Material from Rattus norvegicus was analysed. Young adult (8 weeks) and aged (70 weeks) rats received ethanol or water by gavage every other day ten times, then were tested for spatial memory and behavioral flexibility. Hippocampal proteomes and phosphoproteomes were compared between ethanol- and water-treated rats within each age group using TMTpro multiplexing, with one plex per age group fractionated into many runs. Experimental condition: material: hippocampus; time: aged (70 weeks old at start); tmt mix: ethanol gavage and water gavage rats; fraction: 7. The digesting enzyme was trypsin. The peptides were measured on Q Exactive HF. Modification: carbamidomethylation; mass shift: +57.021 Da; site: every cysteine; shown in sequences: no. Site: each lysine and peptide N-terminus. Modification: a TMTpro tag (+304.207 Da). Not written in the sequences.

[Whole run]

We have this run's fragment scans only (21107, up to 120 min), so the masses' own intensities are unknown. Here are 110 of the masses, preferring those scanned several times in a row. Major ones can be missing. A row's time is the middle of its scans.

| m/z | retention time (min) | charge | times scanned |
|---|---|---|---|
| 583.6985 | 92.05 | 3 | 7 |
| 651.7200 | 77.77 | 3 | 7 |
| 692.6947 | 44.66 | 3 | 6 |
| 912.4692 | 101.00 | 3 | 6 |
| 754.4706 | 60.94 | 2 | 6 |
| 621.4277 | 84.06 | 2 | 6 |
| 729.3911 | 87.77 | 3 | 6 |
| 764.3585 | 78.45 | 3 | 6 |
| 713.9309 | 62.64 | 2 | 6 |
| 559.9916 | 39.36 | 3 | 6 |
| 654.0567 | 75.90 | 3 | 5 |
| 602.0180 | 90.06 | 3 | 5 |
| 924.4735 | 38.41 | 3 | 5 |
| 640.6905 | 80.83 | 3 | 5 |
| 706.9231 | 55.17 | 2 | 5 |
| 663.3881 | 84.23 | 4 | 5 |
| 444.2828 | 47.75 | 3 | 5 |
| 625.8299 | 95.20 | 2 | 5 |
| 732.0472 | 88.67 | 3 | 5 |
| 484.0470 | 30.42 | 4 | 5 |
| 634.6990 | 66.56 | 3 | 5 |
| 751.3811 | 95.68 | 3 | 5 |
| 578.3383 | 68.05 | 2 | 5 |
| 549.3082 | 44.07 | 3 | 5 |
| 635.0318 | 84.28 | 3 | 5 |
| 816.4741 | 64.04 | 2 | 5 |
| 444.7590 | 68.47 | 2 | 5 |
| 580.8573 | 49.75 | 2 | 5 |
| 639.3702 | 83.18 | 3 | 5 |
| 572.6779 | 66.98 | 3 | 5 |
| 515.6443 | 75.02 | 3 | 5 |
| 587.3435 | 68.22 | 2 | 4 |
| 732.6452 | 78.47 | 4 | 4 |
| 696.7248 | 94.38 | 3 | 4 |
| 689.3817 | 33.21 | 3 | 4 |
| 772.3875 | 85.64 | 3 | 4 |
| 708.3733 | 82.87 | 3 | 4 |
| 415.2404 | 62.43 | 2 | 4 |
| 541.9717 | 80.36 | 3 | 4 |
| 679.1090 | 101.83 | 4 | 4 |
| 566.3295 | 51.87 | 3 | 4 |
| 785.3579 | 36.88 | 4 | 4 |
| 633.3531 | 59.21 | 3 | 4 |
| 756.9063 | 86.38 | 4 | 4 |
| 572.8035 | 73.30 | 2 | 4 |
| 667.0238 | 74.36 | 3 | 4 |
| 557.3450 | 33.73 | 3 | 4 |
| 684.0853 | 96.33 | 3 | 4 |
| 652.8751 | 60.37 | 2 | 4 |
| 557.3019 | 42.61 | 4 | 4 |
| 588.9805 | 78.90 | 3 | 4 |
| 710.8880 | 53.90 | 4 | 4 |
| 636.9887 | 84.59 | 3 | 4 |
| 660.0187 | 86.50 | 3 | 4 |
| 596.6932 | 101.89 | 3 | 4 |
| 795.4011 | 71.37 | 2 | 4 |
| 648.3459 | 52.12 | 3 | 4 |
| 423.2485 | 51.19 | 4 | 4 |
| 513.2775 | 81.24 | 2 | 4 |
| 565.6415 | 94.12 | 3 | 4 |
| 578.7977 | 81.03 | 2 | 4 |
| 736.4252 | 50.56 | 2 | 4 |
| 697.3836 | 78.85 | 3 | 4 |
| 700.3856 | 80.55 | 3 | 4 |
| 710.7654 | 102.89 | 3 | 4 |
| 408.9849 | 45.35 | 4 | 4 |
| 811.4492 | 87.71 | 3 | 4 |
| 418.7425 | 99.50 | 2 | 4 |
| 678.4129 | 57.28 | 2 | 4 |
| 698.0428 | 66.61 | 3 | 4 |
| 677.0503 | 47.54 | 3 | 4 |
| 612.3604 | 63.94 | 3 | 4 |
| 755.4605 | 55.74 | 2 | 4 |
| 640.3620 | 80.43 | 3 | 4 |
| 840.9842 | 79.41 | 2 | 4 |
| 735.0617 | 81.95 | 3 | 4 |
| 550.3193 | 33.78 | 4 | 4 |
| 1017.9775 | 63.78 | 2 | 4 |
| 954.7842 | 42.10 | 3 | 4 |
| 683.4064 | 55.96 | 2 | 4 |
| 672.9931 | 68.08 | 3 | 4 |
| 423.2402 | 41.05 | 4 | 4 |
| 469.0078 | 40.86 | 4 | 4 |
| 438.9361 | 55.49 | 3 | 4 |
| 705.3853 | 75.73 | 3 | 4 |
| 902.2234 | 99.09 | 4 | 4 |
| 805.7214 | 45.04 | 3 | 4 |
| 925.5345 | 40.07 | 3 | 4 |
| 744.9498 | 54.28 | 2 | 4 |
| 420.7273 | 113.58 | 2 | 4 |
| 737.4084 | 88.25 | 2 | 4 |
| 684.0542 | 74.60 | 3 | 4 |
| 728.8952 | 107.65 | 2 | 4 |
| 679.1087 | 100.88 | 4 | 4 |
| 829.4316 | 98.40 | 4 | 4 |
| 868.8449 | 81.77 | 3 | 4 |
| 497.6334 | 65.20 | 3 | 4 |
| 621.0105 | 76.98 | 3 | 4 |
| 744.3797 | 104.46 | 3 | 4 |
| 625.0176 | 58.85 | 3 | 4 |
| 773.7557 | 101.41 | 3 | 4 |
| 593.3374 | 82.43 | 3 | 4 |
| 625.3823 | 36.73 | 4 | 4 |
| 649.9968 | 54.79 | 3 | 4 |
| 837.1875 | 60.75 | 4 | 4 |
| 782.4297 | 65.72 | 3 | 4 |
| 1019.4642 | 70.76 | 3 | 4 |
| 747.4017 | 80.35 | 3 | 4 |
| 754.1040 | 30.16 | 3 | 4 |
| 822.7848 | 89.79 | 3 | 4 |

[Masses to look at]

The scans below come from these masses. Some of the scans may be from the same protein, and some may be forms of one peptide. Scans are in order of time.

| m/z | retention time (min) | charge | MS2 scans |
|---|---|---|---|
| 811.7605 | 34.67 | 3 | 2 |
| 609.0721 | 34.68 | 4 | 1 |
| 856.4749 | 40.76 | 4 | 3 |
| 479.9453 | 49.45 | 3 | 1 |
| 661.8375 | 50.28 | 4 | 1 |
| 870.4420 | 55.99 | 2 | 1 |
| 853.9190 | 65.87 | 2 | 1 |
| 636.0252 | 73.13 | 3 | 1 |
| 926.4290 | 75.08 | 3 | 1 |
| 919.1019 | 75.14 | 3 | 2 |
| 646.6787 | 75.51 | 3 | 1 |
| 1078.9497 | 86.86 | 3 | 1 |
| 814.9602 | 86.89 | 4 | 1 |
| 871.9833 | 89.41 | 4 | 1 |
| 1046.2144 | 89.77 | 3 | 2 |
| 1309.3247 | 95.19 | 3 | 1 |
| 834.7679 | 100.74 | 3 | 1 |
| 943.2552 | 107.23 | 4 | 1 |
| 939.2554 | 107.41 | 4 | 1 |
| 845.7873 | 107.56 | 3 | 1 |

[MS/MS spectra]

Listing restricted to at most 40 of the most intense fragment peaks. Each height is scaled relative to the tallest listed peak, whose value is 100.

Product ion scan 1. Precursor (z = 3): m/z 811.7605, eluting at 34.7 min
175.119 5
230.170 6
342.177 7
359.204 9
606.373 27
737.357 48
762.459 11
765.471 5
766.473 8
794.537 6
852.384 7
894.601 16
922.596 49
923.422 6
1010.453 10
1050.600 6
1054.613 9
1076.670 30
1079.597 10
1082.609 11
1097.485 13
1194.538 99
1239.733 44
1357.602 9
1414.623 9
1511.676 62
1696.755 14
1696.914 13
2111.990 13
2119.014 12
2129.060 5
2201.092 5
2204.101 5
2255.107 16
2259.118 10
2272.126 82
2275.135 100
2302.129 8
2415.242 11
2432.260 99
Annotation: 1194.538 is y11, 1511.676 is y14, 922.596 is b3, 737.357 is y6, 1239.733 is b6, 1076.670 is b5, 894.601 is a3, 1696.755 is y16, 1696.914 is b11, 1097.485 is y10, 1010.453 is y9, 1357.602 is y12, 359.204 is y3, 1414.623 is y13, 342.177 is y3-17, 852.384 is y7, 923.422 is y8, 794.537 is b2, 175.119 is y1
Matches:
1. KGQPGYPSSADYSQPSR - near certain, 99%
Protein: Protein bassoon (Bsn, O88778)

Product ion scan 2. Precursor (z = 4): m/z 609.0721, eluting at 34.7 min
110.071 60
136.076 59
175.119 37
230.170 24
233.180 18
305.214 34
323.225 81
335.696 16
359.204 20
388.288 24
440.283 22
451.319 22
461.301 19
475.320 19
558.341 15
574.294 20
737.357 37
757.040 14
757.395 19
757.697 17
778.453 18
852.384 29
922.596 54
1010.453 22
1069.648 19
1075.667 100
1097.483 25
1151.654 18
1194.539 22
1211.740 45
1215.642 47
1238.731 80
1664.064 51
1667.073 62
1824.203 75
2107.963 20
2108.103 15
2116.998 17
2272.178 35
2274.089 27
The same neutral mass as scan 1, in a different charge state and at about the same time. Recurring here: scan 1's b3, y1, y3, y6, y7, y9, y10 and y11.
Annotation: 136.076 is immonium Y, 922.596 is b3, 175.119 is y1, 737.357 is y6, 305.214 is intact tag, 852.384 is y7, 1097.483 is y10, 1010.453 is y9, 1194.539 is y11, 574.294 is y5, 359.204 is y3
Matches:
1. KGQPGYPSSADYSQPSR - near certain, 99%
Protein: Protein bassoon (Bsn, O88778)

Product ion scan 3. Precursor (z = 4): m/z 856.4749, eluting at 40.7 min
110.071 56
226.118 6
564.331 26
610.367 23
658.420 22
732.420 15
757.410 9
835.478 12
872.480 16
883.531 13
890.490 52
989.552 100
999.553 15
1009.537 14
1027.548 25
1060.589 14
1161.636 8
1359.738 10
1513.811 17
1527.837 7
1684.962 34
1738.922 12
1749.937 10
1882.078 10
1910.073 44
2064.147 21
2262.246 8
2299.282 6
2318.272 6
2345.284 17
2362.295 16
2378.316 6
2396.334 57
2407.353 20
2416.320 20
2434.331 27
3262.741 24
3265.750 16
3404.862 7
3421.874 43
Annotation: 989.552 is y10, 2396.334 is y22, 110.071 is immonium H, 890.490 is b7, 1910.073 is b14, 1684.962 is b12, 2434.331 is b20, 564.331 is b3, 1027.548 is b8, 610.367 is y6, 658.420 is internal KPQ, 2064.147 is b16, 2416.320 is b20-18, 1513.811 is y16, 2345.284 is b19-18, 872.480 is b7-18, 999.553 is a8, 732.420 is b5, 1009.537 is b8-18, 1060.589 is y11, 883.531 is internal PAGKPQ, 835.478 is y8, 1738.922 is y18, 1882.078 is a14, 1359.738 is y14, 757.410 is y16^2, 1161.636 is y12, 2262.246 is b18, 226.118 is internal PQ, 2378.316 is y22-18, 2299.282 is y21
Matches:
1. STAPAASHPAGKPQPGPTTAPGPQPAGLPR - very likely, 90%
Protein: Protein bassoon (Bsn, O88778)

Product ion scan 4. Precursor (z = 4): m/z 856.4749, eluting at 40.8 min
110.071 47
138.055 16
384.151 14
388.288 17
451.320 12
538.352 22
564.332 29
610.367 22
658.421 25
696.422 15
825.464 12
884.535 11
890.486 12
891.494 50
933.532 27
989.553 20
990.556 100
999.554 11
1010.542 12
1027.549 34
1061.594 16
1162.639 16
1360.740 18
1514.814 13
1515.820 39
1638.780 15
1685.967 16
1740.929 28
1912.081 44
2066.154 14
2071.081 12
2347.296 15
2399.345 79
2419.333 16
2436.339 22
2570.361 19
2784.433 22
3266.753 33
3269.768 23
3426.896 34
Same precursor as scan 3 and at about the same time. Shared peaks include that scan's b3, b7, b8, y6 and y10.
Annotation: 110.071 is immonium H, 1027.549 is b8, 564.332 is b3, 658.421 is internal KPQ, 610.367 is y6, 989.553 is y10, 890.486 is b7, 999.554 is a8
Matches:
1. STAPAASHPAGKPQPGPTTAPGPQPAGLPR - toss-up, 60%
Protein: Protein bassoon (Bsn, O88778), if the peptide is right

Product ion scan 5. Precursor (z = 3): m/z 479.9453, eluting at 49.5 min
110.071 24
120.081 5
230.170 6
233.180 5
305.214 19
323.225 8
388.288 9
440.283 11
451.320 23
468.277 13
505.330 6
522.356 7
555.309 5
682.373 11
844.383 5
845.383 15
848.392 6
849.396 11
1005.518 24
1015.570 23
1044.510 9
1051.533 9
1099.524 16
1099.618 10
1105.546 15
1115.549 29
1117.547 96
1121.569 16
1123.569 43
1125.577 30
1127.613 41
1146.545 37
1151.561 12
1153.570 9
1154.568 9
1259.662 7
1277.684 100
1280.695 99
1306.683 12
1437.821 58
Annotation: none
Matches: unassigned

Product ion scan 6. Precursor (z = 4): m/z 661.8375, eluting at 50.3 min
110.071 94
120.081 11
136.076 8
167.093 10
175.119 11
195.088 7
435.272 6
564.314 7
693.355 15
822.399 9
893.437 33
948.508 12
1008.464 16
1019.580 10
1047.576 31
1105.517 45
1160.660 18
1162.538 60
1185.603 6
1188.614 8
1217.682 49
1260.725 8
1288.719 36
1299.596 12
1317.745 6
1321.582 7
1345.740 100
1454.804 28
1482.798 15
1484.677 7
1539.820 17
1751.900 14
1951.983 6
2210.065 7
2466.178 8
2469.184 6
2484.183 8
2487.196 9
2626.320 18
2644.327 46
Annotation: 1345.740 is b11, 110.071 is immonium H, 1162.538 is y10, 1217.682 is b9, 2644.327 is parent, 1105.517 is y9, 1288.719 is b10, 893.437 is y7, 1047.576 is b7, 1454.804 is a12, 1160.660 is b8, 1539.820 is b13, 1008.464 is y8, 1482.798 is b12, 693.355 is y5, 1751.900 is b15, 948.508 is b6, 1299.596 is y11, 175.119 is y1, 120.081 is immonium F, 167.093 is internal GH-28, 1019.580 is a7, 822.399 is y6, 1260.725 is a10, 2210.065 is b19, 564.314 is y4, 1484.677 is y14, 195.088 is internal GH, 1951.983 is b17, 435.272 is y3, 1317.745 is a11
Matches:
1. REEGTAVLGAGHGPDAEEEFLR - near certain, 99%
Protein: Family with sequence similarity 98, member C (Fam98c, F1LQ27)

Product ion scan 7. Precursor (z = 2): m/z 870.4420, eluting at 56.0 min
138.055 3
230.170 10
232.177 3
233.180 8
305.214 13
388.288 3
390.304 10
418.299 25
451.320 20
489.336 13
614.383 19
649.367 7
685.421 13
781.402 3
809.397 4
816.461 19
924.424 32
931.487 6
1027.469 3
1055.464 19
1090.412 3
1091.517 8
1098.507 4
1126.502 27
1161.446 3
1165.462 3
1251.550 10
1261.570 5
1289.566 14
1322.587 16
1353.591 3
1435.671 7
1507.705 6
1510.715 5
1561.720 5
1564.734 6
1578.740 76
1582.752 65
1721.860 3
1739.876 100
Annotation: 1739.876 is parent, 924.424 is b5, 1126.502 is b7, 418.299 is b1, 451.320 is y1, 1055.464 is b6, 614.383 is y2, 816.461 is y4, 1322.587 is y8, 1289.566 is b8, 685.421 is y3, 305.214 is intact tag, 489.336 is b2, 390.304 is a1, 1251.550 is y7, 1091.517 is y6, 649.367 is b3, 931.487 is y5, 1261.570 is a8, 1098.507 is a7, 809.397 is b4, 1027.469 is a6, 781.402 is a4
Matches:
1. LACCDMAYK - near certain, 99%
Protein: Protein bassoon (Bsn, O88778)

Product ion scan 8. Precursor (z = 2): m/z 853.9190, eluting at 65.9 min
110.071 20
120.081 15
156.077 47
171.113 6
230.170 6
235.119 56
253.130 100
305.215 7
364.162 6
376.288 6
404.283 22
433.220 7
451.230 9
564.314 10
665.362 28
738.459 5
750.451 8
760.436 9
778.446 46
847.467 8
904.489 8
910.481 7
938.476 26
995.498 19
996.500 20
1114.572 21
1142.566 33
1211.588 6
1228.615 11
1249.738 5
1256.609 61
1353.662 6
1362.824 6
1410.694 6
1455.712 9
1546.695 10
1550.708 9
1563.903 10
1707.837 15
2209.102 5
Annotation: 253.130 is y2, 1256.609 is b8, 235.119 is y2-18, 156.077 is y1, 778.446 is b4, 1142.566 is b7, 665.362 is b3, 938.476 is b5, 404.283 is b1, 1114.572 is a7, 110.071 is immonium H, 996.500 is b6 M+1, 995.498 is b6, 120.081 is immonium F, 1228.615 is a8, 564.314 is b2, 451.230 is y4, 760.436 is b4-18, 750.451 is a4, 433.220 is y4-18, 305.215 is intact tag, 910.481 is a5, 376.288 is a1, 1353.662 is b9
Matches:
1. VCTLCGFNPTPH - near certain, 99%
Protein: Protein bassoon (Bsn, O88778)

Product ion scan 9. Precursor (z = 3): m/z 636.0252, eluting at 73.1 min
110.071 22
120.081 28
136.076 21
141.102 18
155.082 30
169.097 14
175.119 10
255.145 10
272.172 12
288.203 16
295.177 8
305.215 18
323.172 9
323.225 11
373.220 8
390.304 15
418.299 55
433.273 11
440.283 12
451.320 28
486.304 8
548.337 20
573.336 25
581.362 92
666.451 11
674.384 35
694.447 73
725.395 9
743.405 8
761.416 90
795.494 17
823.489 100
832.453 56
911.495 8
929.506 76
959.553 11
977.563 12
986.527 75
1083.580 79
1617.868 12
Annotation: 823.489 is b4, 581.362 is b2, 761.416 is y7, 1083.580 is y11, 929.506 is y9, 986.527 is y10, 694.447 is b3, 832.453 is y8, 418.299 is b1, 674.384 is y6, 155.082 is internal PG, 573.336 is y5, 136.076 is immonium Y, 141.102 is internal PA-28, 305.215 is intact tag, 795.494 is a4, 390.304 is a1, 169.097 is internal PA, 272.172 is y2, 977.563 is b6, 666.451 is a3, 959.553 is b6-18, 175.119 is y1, 255.145 is y2-17, 323.172 is internal PGPA, 486.304 is y4, 911.495 is y9-18, 743.405 is y7-18, 373.220 is y3
Matches:
1. IYLEPGPASTSLTPR - near certain, 99%
Protein: BCL11 transcription factor B (Bcl11b, A0A0G2JTB3)

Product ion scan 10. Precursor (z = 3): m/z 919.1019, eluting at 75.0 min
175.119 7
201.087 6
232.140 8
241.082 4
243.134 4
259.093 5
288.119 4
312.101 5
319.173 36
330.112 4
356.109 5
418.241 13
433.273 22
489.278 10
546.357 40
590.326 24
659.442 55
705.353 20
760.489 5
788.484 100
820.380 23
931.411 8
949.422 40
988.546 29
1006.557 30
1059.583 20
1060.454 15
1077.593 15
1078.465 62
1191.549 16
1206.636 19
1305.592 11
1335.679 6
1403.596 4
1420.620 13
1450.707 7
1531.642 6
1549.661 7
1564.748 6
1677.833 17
Annotation: 788.484 is b4, 1078.465 is y10, 659.442 is b3, 546.357 is b2, 949.422 is y9, 319.173 is y3, 1006.557 is b6, 988.546 is b6-18, 590.326 is y6, 820.380 is y8, 433.273 is b1, 1059.583 is b7-18, 705.353 is y7, 1206.636 is b8, 1677.833 is b12, 1191.549 is y11, 1077.593 is b7, 1060.454 is y10-18, 418.241 is y4, 1420.620 is y13, 1305.592 is y12, 489.278 is y5, 931.411 is y9-18, 232.140 is y2, 1549.661 is y14, 1450.707 is b10, 175.119 is y1, 1335.679 is b9, 201.087 is internal AE, 1564.748 is b11, 1531.642 is y14-18, 259.093 is internal EE, 760.489 is a4, 241.082 is internal EE-18, 243.134 is internal LE, 1403.596 is y13-17, 288.119 is internal SAE
Matches:
1. QILEMSAEEDNLEEDDTAVSGR - near certain, 99%
Protein: Protein bassoon (Bsn, O88778)

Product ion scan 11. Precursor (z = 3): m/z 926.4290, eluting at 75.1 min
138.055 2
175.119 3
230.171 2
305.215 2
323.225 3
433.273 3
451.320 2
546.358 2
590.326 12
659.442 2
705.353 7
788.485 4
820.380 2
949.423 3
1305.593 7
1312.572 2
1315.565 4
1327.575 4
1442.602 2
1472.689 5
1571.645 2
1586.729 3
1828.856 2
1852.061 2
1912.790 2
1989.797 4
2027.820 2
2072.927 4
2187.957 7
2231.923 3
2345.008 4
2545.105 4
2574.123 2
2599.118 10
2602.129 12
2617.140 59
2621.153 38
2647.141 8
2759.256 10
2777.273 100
Relative to scan 10, this peptide measures about 21.98 Da heavier. Shared peaks include that scan's b3, b4, y1, y6, y7, y8, y9 and y12. Moved by the same mass: that scan's b10 to 1472.689, b11 to 1586.729, y14 to 1571.645.
Annotation: 2777.273 is parent, 590.326 is y6, 705.353 is y7, 1305.593 is y12, 2187.957 is b16, 1472.689 is b10, 2345.008 is y21, 1989.797 is y18, 2072.927 is b15, 788.485 is b4, 2231.923 is y20, 433.273 is b1, 949.423 is y9, 175.119 is y1, 1586.729 is b11, 1828.856 is b13, 820.380 is y8, 659.442 is b3, 546.358 is b2, 305.215 is intact tag, 1571.645 is y14
Matches:
1. QILEMSAEEDNLEEDDTAVSGR and a sodium ion in place of a proton (+21.982 Da), position not fixed by the fragments - very likely, 90%
Protein: Protein bassoon (Bsn, O88778)

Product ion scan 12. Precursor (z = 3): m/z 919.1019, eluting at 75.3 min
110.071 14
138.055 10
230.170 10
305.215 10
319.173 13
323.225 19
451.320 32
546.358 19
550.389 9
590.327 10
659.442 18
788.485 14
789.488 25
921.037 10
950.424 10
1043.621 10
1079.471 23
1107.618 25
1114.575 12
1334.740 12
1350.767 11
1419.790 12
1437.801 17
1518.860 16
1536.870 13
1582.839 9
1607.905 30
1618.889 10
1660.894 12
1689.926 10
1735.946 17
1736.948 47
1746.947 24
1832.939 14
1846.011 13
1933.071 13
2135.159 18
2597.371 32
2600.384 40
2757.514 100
The same precursor as scan 10 and at about the same time. Shared peaks include that scan's b2, b3, b4, y3 and y6.
Annotation: 546.358 is b2, 659.442 is b3, 788.485 is b4, 319.173 is y3, 590.327 is y6, 305.215 is intact tag
Matches:
1. QILEMSAEEDNLEEDDTAVSGR - toss-up, 60%
Protein: Protein bassoon (Bsn, O88778), if the peptide is right

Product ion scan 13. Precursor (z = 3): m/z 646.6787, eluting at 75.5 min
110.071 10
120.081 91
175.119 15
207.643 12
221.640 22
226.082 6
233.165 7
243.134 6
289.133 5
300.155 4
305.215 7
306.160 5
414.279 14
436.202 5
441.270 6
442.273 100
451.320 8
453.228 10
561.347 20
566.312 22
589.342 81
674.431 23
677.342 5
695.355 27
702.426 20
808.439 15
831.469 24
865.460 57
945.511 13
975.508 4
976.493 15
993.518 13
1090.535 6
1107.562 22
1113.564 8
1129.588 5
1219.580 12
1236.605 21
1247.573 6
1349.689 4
Annotation: 442.273 is b1, 120.081 is immonium F, 589.342 is b2, 865.460 is y7, 695.355 is y5, 831.469 is b4, 674.431 is a3, 1107.562 is y9, 221.640 is b1^2, 566.312 is y4, 1236.605 is y10, 561.347 is a2, 702.426 is b3, 976.493 is y8-17, 175.119 is y1, 808.439 is y6, 414.279 is a1, 945.511 is b5, 993.518 is y8, 1219.580 is y10-17, 453.228 is y3, 110.071 is immonium H, 1113.564 is b7-17, 305.215 is intact tag, 243.134 is internal IE, 1090.535 is y9-17, 677.342 is y5-18, 436.202 is y3-17, 289.133 is y2-17, 306.160 is y2, 1349.689 is y11, 975.508 is y8-18, 300.155 is internal GLE
Matches:
1. HFIENQGLELFMR - near certain, 99%
Protein: Zyg-11 family member B, cell cycle regulator (Zyg11b, F1M8P2)

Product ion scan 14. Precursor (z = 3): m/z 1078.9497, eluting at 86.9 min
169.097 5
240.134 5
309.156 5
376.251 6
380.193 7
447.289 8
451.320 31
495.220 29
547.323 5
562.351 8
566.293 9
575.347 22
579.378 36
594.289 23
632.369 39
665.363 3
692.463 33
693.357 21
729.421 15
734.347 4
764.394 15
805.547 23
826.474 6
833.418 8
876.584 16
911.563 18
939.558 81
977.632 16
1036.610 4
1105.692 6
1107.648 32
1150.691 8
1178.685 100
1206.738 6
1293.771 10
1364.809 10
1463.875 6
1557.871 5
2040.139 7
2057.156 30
Annotation: 1178.685 is b10, 939.558 is b7, 632.369 is b4, 579.378 is y2, 692.463 is y3, 1107.648 is b9, 451.320 is y1, 2057.156 is y17, 495.220 is internal PPNAD, 594.289 is internal PPNADV, 805.547 is y4, 575.347 is b3, 911.563 is a7, 876.584 is y5, 977.632 is y6, 729.421 is b5, 1364.809 is y10, 1293.771 is y9, 562.351 is y2-17, 1150.691 is a10, 447.289 is b2, 380.193 is internal QGPP, 2040.139 is y17-17, 826.474 is b6, 1105.692 is y7, 376.251 is b1, 1206.738 is y8, 1463.875 is y11, 240.134 is internal PAA, 309.156 is internal PPN, 169.097 is internal PA, 547.323 is internal PPLPAA, 1557.871 is b14, 1036.610 is b8
Matches:
1. AAQGPPLPAAPPNADVVASTQTALLQK - near certain, 99%
Protein: Mammary tumor virus receptor 2, isoform CRA_a (Znrd2, A6HZ96)

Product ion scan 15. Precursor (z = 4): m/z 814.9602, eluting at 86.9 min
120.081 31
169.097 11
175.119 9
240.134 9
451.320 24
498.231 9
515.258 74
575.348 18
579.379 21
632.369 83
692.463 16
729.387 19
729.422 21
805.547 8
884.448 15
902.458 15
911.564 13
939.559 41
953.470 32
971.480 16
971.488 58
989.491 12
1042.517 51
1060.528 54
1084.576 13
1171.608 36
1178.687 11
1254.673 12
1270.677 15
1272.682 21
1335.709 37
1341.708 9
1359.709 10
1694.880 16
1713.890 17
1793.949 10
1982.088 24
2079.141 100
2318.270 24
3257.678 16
Annotation: 2079.141 is y17, 632.369 is b4, 939.559 is b7, 451.320 is y1, 2318.270 is y20, 1982.088 is y16, 579.379 is y2, 729.422 is b5, 575.348 is b3, 1694.880 is b15, 692.463 is y3, 911.564 is a7, 169.097 is internal PA, 1178.687 is b10, 1793.949 is b16, 240.134 is internal PAA, 805.547 is y4
Matches:
1. AAQGPPLPAAPPNADVVASTQTALLQK + a sodium ion in place of a proton (+21.982 Da) (site open) - toss-up, 40%
Protein: Mammary tumor virus receptor 2, isoform CRA_a (Znrd2, A6HZ96), if the peptide is right

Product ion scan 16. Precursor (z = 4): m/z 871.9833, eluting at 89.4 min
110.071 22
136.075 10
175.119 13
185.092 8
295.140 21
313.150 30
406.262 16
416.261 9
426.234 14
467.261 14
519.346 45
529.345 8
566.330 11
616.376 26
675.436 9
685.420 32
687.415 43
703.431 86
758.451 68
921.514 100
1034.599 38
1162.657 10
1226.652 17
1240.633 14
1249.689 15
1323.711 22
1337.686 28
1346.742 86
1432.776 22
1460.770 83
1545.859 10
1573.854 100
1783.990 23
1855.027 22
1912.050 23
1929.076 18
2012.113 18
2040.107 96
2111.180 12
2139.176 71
Annotation: 1573.854 is b12, 921.514 is y8, 2040.107 is b17, 1346.742 is y12, 703.431 is b4, 1460.770 is b11, 2139.176 is b18, 758.451 is y7, 519.346 is b2, 687.415 is y6, 1034.599 is y9, 685.420 is b4-18, 313.150 is internal PSQ, 616.376 is y5, 1912.050 is b16, 1783.990 is b14, 110.071 is immonium H, 1432.776 is a11, 1855.027 is b15, 1323.711 is b10, 295.140 is internal PSQ-18, 2012.113 is a17, 406.262 is b1, 1249.689 is y11, 467.261 is internal PLAGQ, 426.234 is internal PSQL, 175.119 is y1, 2111.180 is a18, 566.330 is internal PLAGQV, 1162.657 is y10, 1545.859 is a12, 136.075 is immonium Y, 416.261 is y3, 675.436 is a4, 185.092 is internal PS, 529.345 is y4
Matches:
1. TLPSPPPEEAHLPLAGQVPSQLYAASLLQR - near certain, 99%
Protein: Protein bassoon (Bsn, O88778)

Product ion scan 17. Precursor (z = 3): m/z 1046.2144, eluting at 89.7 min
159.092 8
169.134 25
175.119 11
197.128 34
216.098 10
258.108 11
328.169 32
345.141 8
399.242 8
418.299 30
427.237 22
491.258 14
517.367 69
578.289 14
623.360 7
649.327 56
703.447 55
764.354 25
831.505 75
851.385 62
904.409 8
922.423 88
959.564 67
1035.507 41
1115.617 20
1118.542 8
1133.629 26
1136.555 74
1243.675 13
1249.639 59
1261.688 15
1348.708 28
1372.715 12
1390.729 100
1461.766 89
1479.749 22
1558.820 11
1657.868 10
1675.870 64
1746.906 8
Annotation: 1390.729 is b9, 1461.766 is b10, 922.423 is y9, 831.505 is b4, 1136.555 is y11, 517.367 is b2, 959.564 is b5, 1675.870 is y16, 851.385 is y8, 1249.639 is y12, 649.327 is y6, 703.447 is b3, 1035.507 is y10, 197.128 is internal PV, 328.169 is internal PVM, 418.299 is b1, 1348.708 is y13, 1133.629 is b7, 169.134 is internal PV-28, 764.354 is y7, 1479.749 is y14, 427.237 is internal PVMV, 1115.617 is b7-18, 1261.688 is b8, 578.289 is y5, 491.258 is y4, 1243.675 is b8-18, 1372.715 is b9-18, 258.108 is internal QE, 1558.820 is b11, 175.119 is y1, 216.098 is internal QS, 345.141 is internal SQE, 1746.906 is y17, 159.092 is immonium W, 1118.542 is y11-18, 904.409 is y9-18
Matches:
1. LVWQQSSQEAPVMVITLASDASSQTR - near certain, 99%
Protein: Protein bassoon (Bsn, O88778)

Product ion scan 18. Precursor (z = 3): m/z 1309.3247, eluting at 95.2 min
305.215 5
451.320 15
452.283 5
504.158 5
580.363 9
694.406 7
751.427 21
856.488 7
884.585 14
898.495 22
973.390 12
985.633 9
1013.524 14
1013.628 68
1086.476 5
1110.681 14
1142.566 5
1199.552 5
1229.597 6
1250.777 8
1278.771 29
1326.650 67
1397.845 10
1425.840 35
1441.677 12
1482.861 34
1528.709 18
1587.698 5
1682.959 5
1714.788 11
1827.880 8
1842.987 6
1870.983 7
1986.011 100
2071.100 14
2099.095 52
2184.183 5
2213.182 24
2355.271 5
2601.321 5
Annotation: 1986.011 is b12, 1013.628 is b3, 1326.650 is y9, 2099.095 is b13, 1425.840 is b7, 1482.861 is b8, 1278.771 is b6, 898.495 is y5, 751.427 is y4, 1528.709 is y11, 451.320 is y1, 1013.524 is y6, 1110.681 is b4, 2071.100 is a13, 884.585 is b2, 1441.677 is y10, 1714.788 is y12, 1397.845 is a7, 985.633 is a3, 580.363 is y2, 1827.880 is y13, 1250.777 is a6, 694.406 is y3, 1870.983 is b11, 1842.987 is a11, 1229.597 is y8, 504.158 is internal PMCD, 1142.566 is y7, 305.215 is intact tag, 452.283 is b1
Matches:
1. FKEPPAFGPMCDLLWSDPSEDFGNEK - near certain, 99%
Protein: Serine/threonine-protein phosphatase 2B catalytic subunit beta isoform (Ppp3cb, P20651)

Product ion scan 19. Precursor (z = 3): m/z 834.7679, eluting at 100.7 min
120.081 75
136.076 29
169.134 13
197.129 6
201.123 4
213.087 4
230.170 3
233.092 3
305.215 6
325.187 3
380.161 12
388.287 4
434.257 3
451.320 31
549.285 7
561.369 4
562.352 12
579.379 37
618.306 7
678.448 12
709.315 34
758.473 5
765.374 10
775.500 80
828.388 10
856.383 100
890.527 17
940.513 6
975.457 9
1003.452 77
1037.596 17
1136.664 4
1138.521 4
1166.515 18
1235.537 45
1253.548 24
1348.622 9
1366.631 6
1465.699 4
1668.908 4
Annotation: 856.383 is b4, 775.500 is y4, 1003.452 is b5, 120.081 is immonium F, 1235.537 is b7-18, 579.379 is y2, 709.315 is b3, 451.320 is y1, 136.076 is immonium Y, 1253.548 is b7, 1166.515 is b6, 1037.596 is y6, 890.527 is y5, 169.134 is internal PV-28, 678.448 is y3, 562.352 is y2-17, 828.388 is a4, 975.457 is a5, 1348.622 is b8-18, 549.285 is b2, 197.129 is internal PV, 1366.631 is b8, 305.215 is intact tag, 758.473 is y4-17, 561.369 is y2-18, 1136.664 is y7, 1465.699 is b9, 1138.521 is a6, 201.123 is internal SL, 213.087 is internal DP, 325.187 is internal PVQ, 434.257 is b1
Matches:
1. EDCFFYSLVFDPVQK - near certain, 99%
Protein: Metastasis-associated gene family, member 2 (Mta2, B2GV01)

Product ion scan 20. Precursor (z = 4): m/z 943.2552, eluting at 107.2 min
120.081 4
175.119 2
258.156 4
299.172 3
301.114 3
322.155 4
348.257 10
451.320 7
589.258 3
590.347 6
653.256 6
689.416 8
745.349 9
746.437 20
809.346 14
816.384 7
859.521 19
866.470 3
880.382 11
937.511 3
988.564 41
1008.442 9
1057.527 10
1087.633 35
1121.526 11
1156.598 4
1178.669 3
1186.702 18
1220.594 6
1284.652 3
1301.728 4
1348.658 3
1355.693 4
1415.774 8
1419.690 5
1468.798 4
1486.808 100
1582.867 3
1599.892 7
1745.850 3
Annotation: 1486.808 is b12, 988.564 is b7, 1087.633 is b8, 746.437 is b5, 859.521 is b6, 1186.702 is b9, 809.346 is y7, 1121.526 is y10, 880.382 is y8, 1057.527 is y10-64, 1008.442 is y9, 745.349 is y7-64, 689.416 is b4, 1415.774 is b11, 816.384 is y8-64, 1599.892 is b13, 653.256 is y5, 590.347 is b3, 1220.594 is y11, 1419.690 is y13, 1301.728 is b10, 322.155 is y2, 258.156 is y2-64, 1156.598 is y11-64, 1468.798 is b12-18, 1355.693 is y13-64, 1745.850 is y17, 1348.658 is y12, 589.258 is y5-64, 301.114 is internal DNA, 1284.652 is y12-64, 1582.867 is b13-17, 299.172 is internal NAL, 175.119 is y1
Matches:
1. GLDVGLEVVDNALLALQGPTAAQVLQAGVTDDM[Oxidation]R - near certain, 99%
Protein: Aminomethyltransferase (Amt, Q5XI85)

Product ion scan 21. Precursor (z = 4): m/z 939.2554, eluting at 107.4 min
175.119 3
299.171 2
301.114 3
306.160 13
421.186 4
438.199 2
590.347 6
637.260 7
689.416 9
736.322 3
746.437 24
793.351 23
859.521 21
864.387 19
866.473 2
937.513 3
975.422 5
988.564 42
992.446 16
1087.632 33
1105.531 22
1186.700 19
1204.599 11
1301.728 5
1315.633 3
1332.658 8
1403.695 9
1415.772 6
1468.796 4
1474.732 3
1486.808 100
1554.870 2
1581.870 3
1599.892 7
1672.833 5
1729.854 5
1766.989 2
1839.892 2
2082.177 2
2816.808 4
Compared with scan 20, the neutral mass is about 16.00 Da lighter. Recurring here: that scan's b7, b8, b9, b10, b11, b12, b13 and y1. Moved by the same mass: that scan's y2 to 306.160, y5 to 637.260, y7 to 793.351, y8 to 864.387, y9 to 992.446.
Annotation: 1486.808 is b12, 988.564 is b7, 1087.632 is b8, 746.437 is b5, 793.351 is y7, 1105.531 is y10, 859.521 is b6, 864.387 is y8, 1186.700 is b9, 992.446 is y9, 306.160 is y2, 1204.599 is y11, 1403.695 is y13, 689.416 is b4, 1332.658 is y12, 1599.892 is b13, 637.260 is y5, 590.347 is b3, 1415.772 is b11, 1729.854 is y17, 1672.833 is y16, 1301.728 is b10, 975.422 is y9-17, 1468.796 is b12-18, 421.186 is y3, 1474.732 is y14, 175.119 is y1, 301.114 is internal DNA, 1581.870 is b13-18, 1315.633 is y12-17, 2082.177 is b18, 1839.892 is y18-18, 299.171 is internal NAL, 1766.989 is b15-17
Matches:
1. GLDVGLEVVDNALLALQGPTAAQVLQAGVTDDMR - near certain, 99%
Protein: Aminomethyltransferase (Amt, Q5XI85)

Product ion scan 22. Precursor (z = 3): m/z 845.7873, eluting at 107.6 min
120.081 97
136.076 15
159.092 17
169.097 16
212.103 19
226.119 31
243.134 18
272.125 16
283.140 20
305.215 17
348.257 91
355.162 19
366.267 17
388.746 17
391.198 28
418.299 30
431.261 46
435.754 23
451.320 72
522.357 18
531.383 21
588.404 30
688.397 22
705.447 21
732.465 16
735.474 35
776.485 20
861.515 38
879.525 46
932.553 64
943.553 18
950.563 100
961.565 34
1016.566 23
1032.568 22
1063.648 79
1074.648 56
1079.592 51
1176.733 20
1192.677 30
Annotation: none
Matches: not identified

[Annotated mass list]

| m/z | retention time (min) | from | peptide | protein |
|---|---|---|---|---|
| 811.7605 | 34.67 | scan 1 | KGQPGYPSSADYSQPSR | Bsn |
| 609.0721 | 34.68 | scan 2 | KGQPGYPSSADYSQPSR | Bsn |
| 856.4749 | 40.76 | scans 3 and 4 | STAPAASHPAGKPQPGPTTAPGPQPAGLPR | Bsn |
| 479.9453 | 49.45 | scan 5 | unknown | - |
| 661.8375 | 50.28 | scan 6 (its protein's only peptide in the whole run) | REEGTAVLGAGHGPDAEEEFLR | Fam98c (rests on one peptide) |
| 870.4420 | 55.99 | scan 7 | LACCDMAYK | Bsn |
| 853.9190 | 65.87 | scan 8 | VCTLCGFNPTPH | Bsn |
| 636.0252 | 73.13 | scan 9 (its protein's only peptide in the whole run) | IYLEPGPASTSLTPR | Bcl11b (rests on one peptide) |
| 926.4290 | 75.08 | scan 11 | QILEMSAEEDNLEEDDTAVSGR with a sodium ion in place of a proton (+21.982 Da); the site is not settled | Bsn |
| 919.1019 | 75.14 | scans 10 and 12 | QILEMSAEEDNLEEDDTAVSGR | Bsn |
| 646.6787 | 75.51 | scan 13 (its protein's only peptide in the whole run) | HFIENQGLELFMR | Zyg11b (rests on one peptide) |
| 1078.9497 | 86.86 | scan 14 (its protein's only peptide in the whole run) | AAQGPPLPAAPPNADVVASTQTALLQK | Znrd2 (rests on one peptide) |
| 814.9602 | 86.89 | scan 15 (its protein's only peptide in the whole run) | AAQGPPLPAAPPNADVVASTQTALLQK, carrying a sodium ion in place of a proton (+21.982 Da) at an undetermined site (only a guess) | Znrd2, if the peptide is right (rests on one peptide) |
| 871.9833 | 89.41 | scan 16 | TLPSPPPEEAHLPLAGQVPSQLYAASLLQR | Bsn |
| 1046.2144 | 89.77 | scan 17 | LVWQQSSQEAPVMVITLASDASSQTR | Bsn |
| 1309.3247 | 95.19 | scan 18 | FKEPPAFGPMCDLLWSDPSEDFGNEK | Ppp3cb |
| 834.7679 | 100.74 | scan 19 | EDCFFYSLVFDPVQK | Mta2 |
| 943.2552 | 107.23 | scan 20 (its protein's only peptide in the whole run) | GLDVGLEVVDNALLALQGPTAAQVLQAGVTDDM[Oxidation]R | Amt (rests on one peptide) |
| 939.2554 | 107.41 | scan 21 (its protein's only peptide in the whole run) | GLDVGLEVVDNALLALQGPTAAQVLQAGVTDDMR | Amt (rests on one peptide) |
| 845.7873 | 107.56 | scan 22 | unknown | - |

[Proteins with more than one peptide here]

- Scans 1, 2, 3, 7, 8, 10, 11, 16 and 17: 7 peptides of Protein bassoon (Bsn, O88778). These scans cover residues 489-500, 842-863, 1536-1561, 1891-1899, 2890-2919, 3689-3705 and 3823-3852 of its 3938 residues. Scans 4 and 12 may belong here too.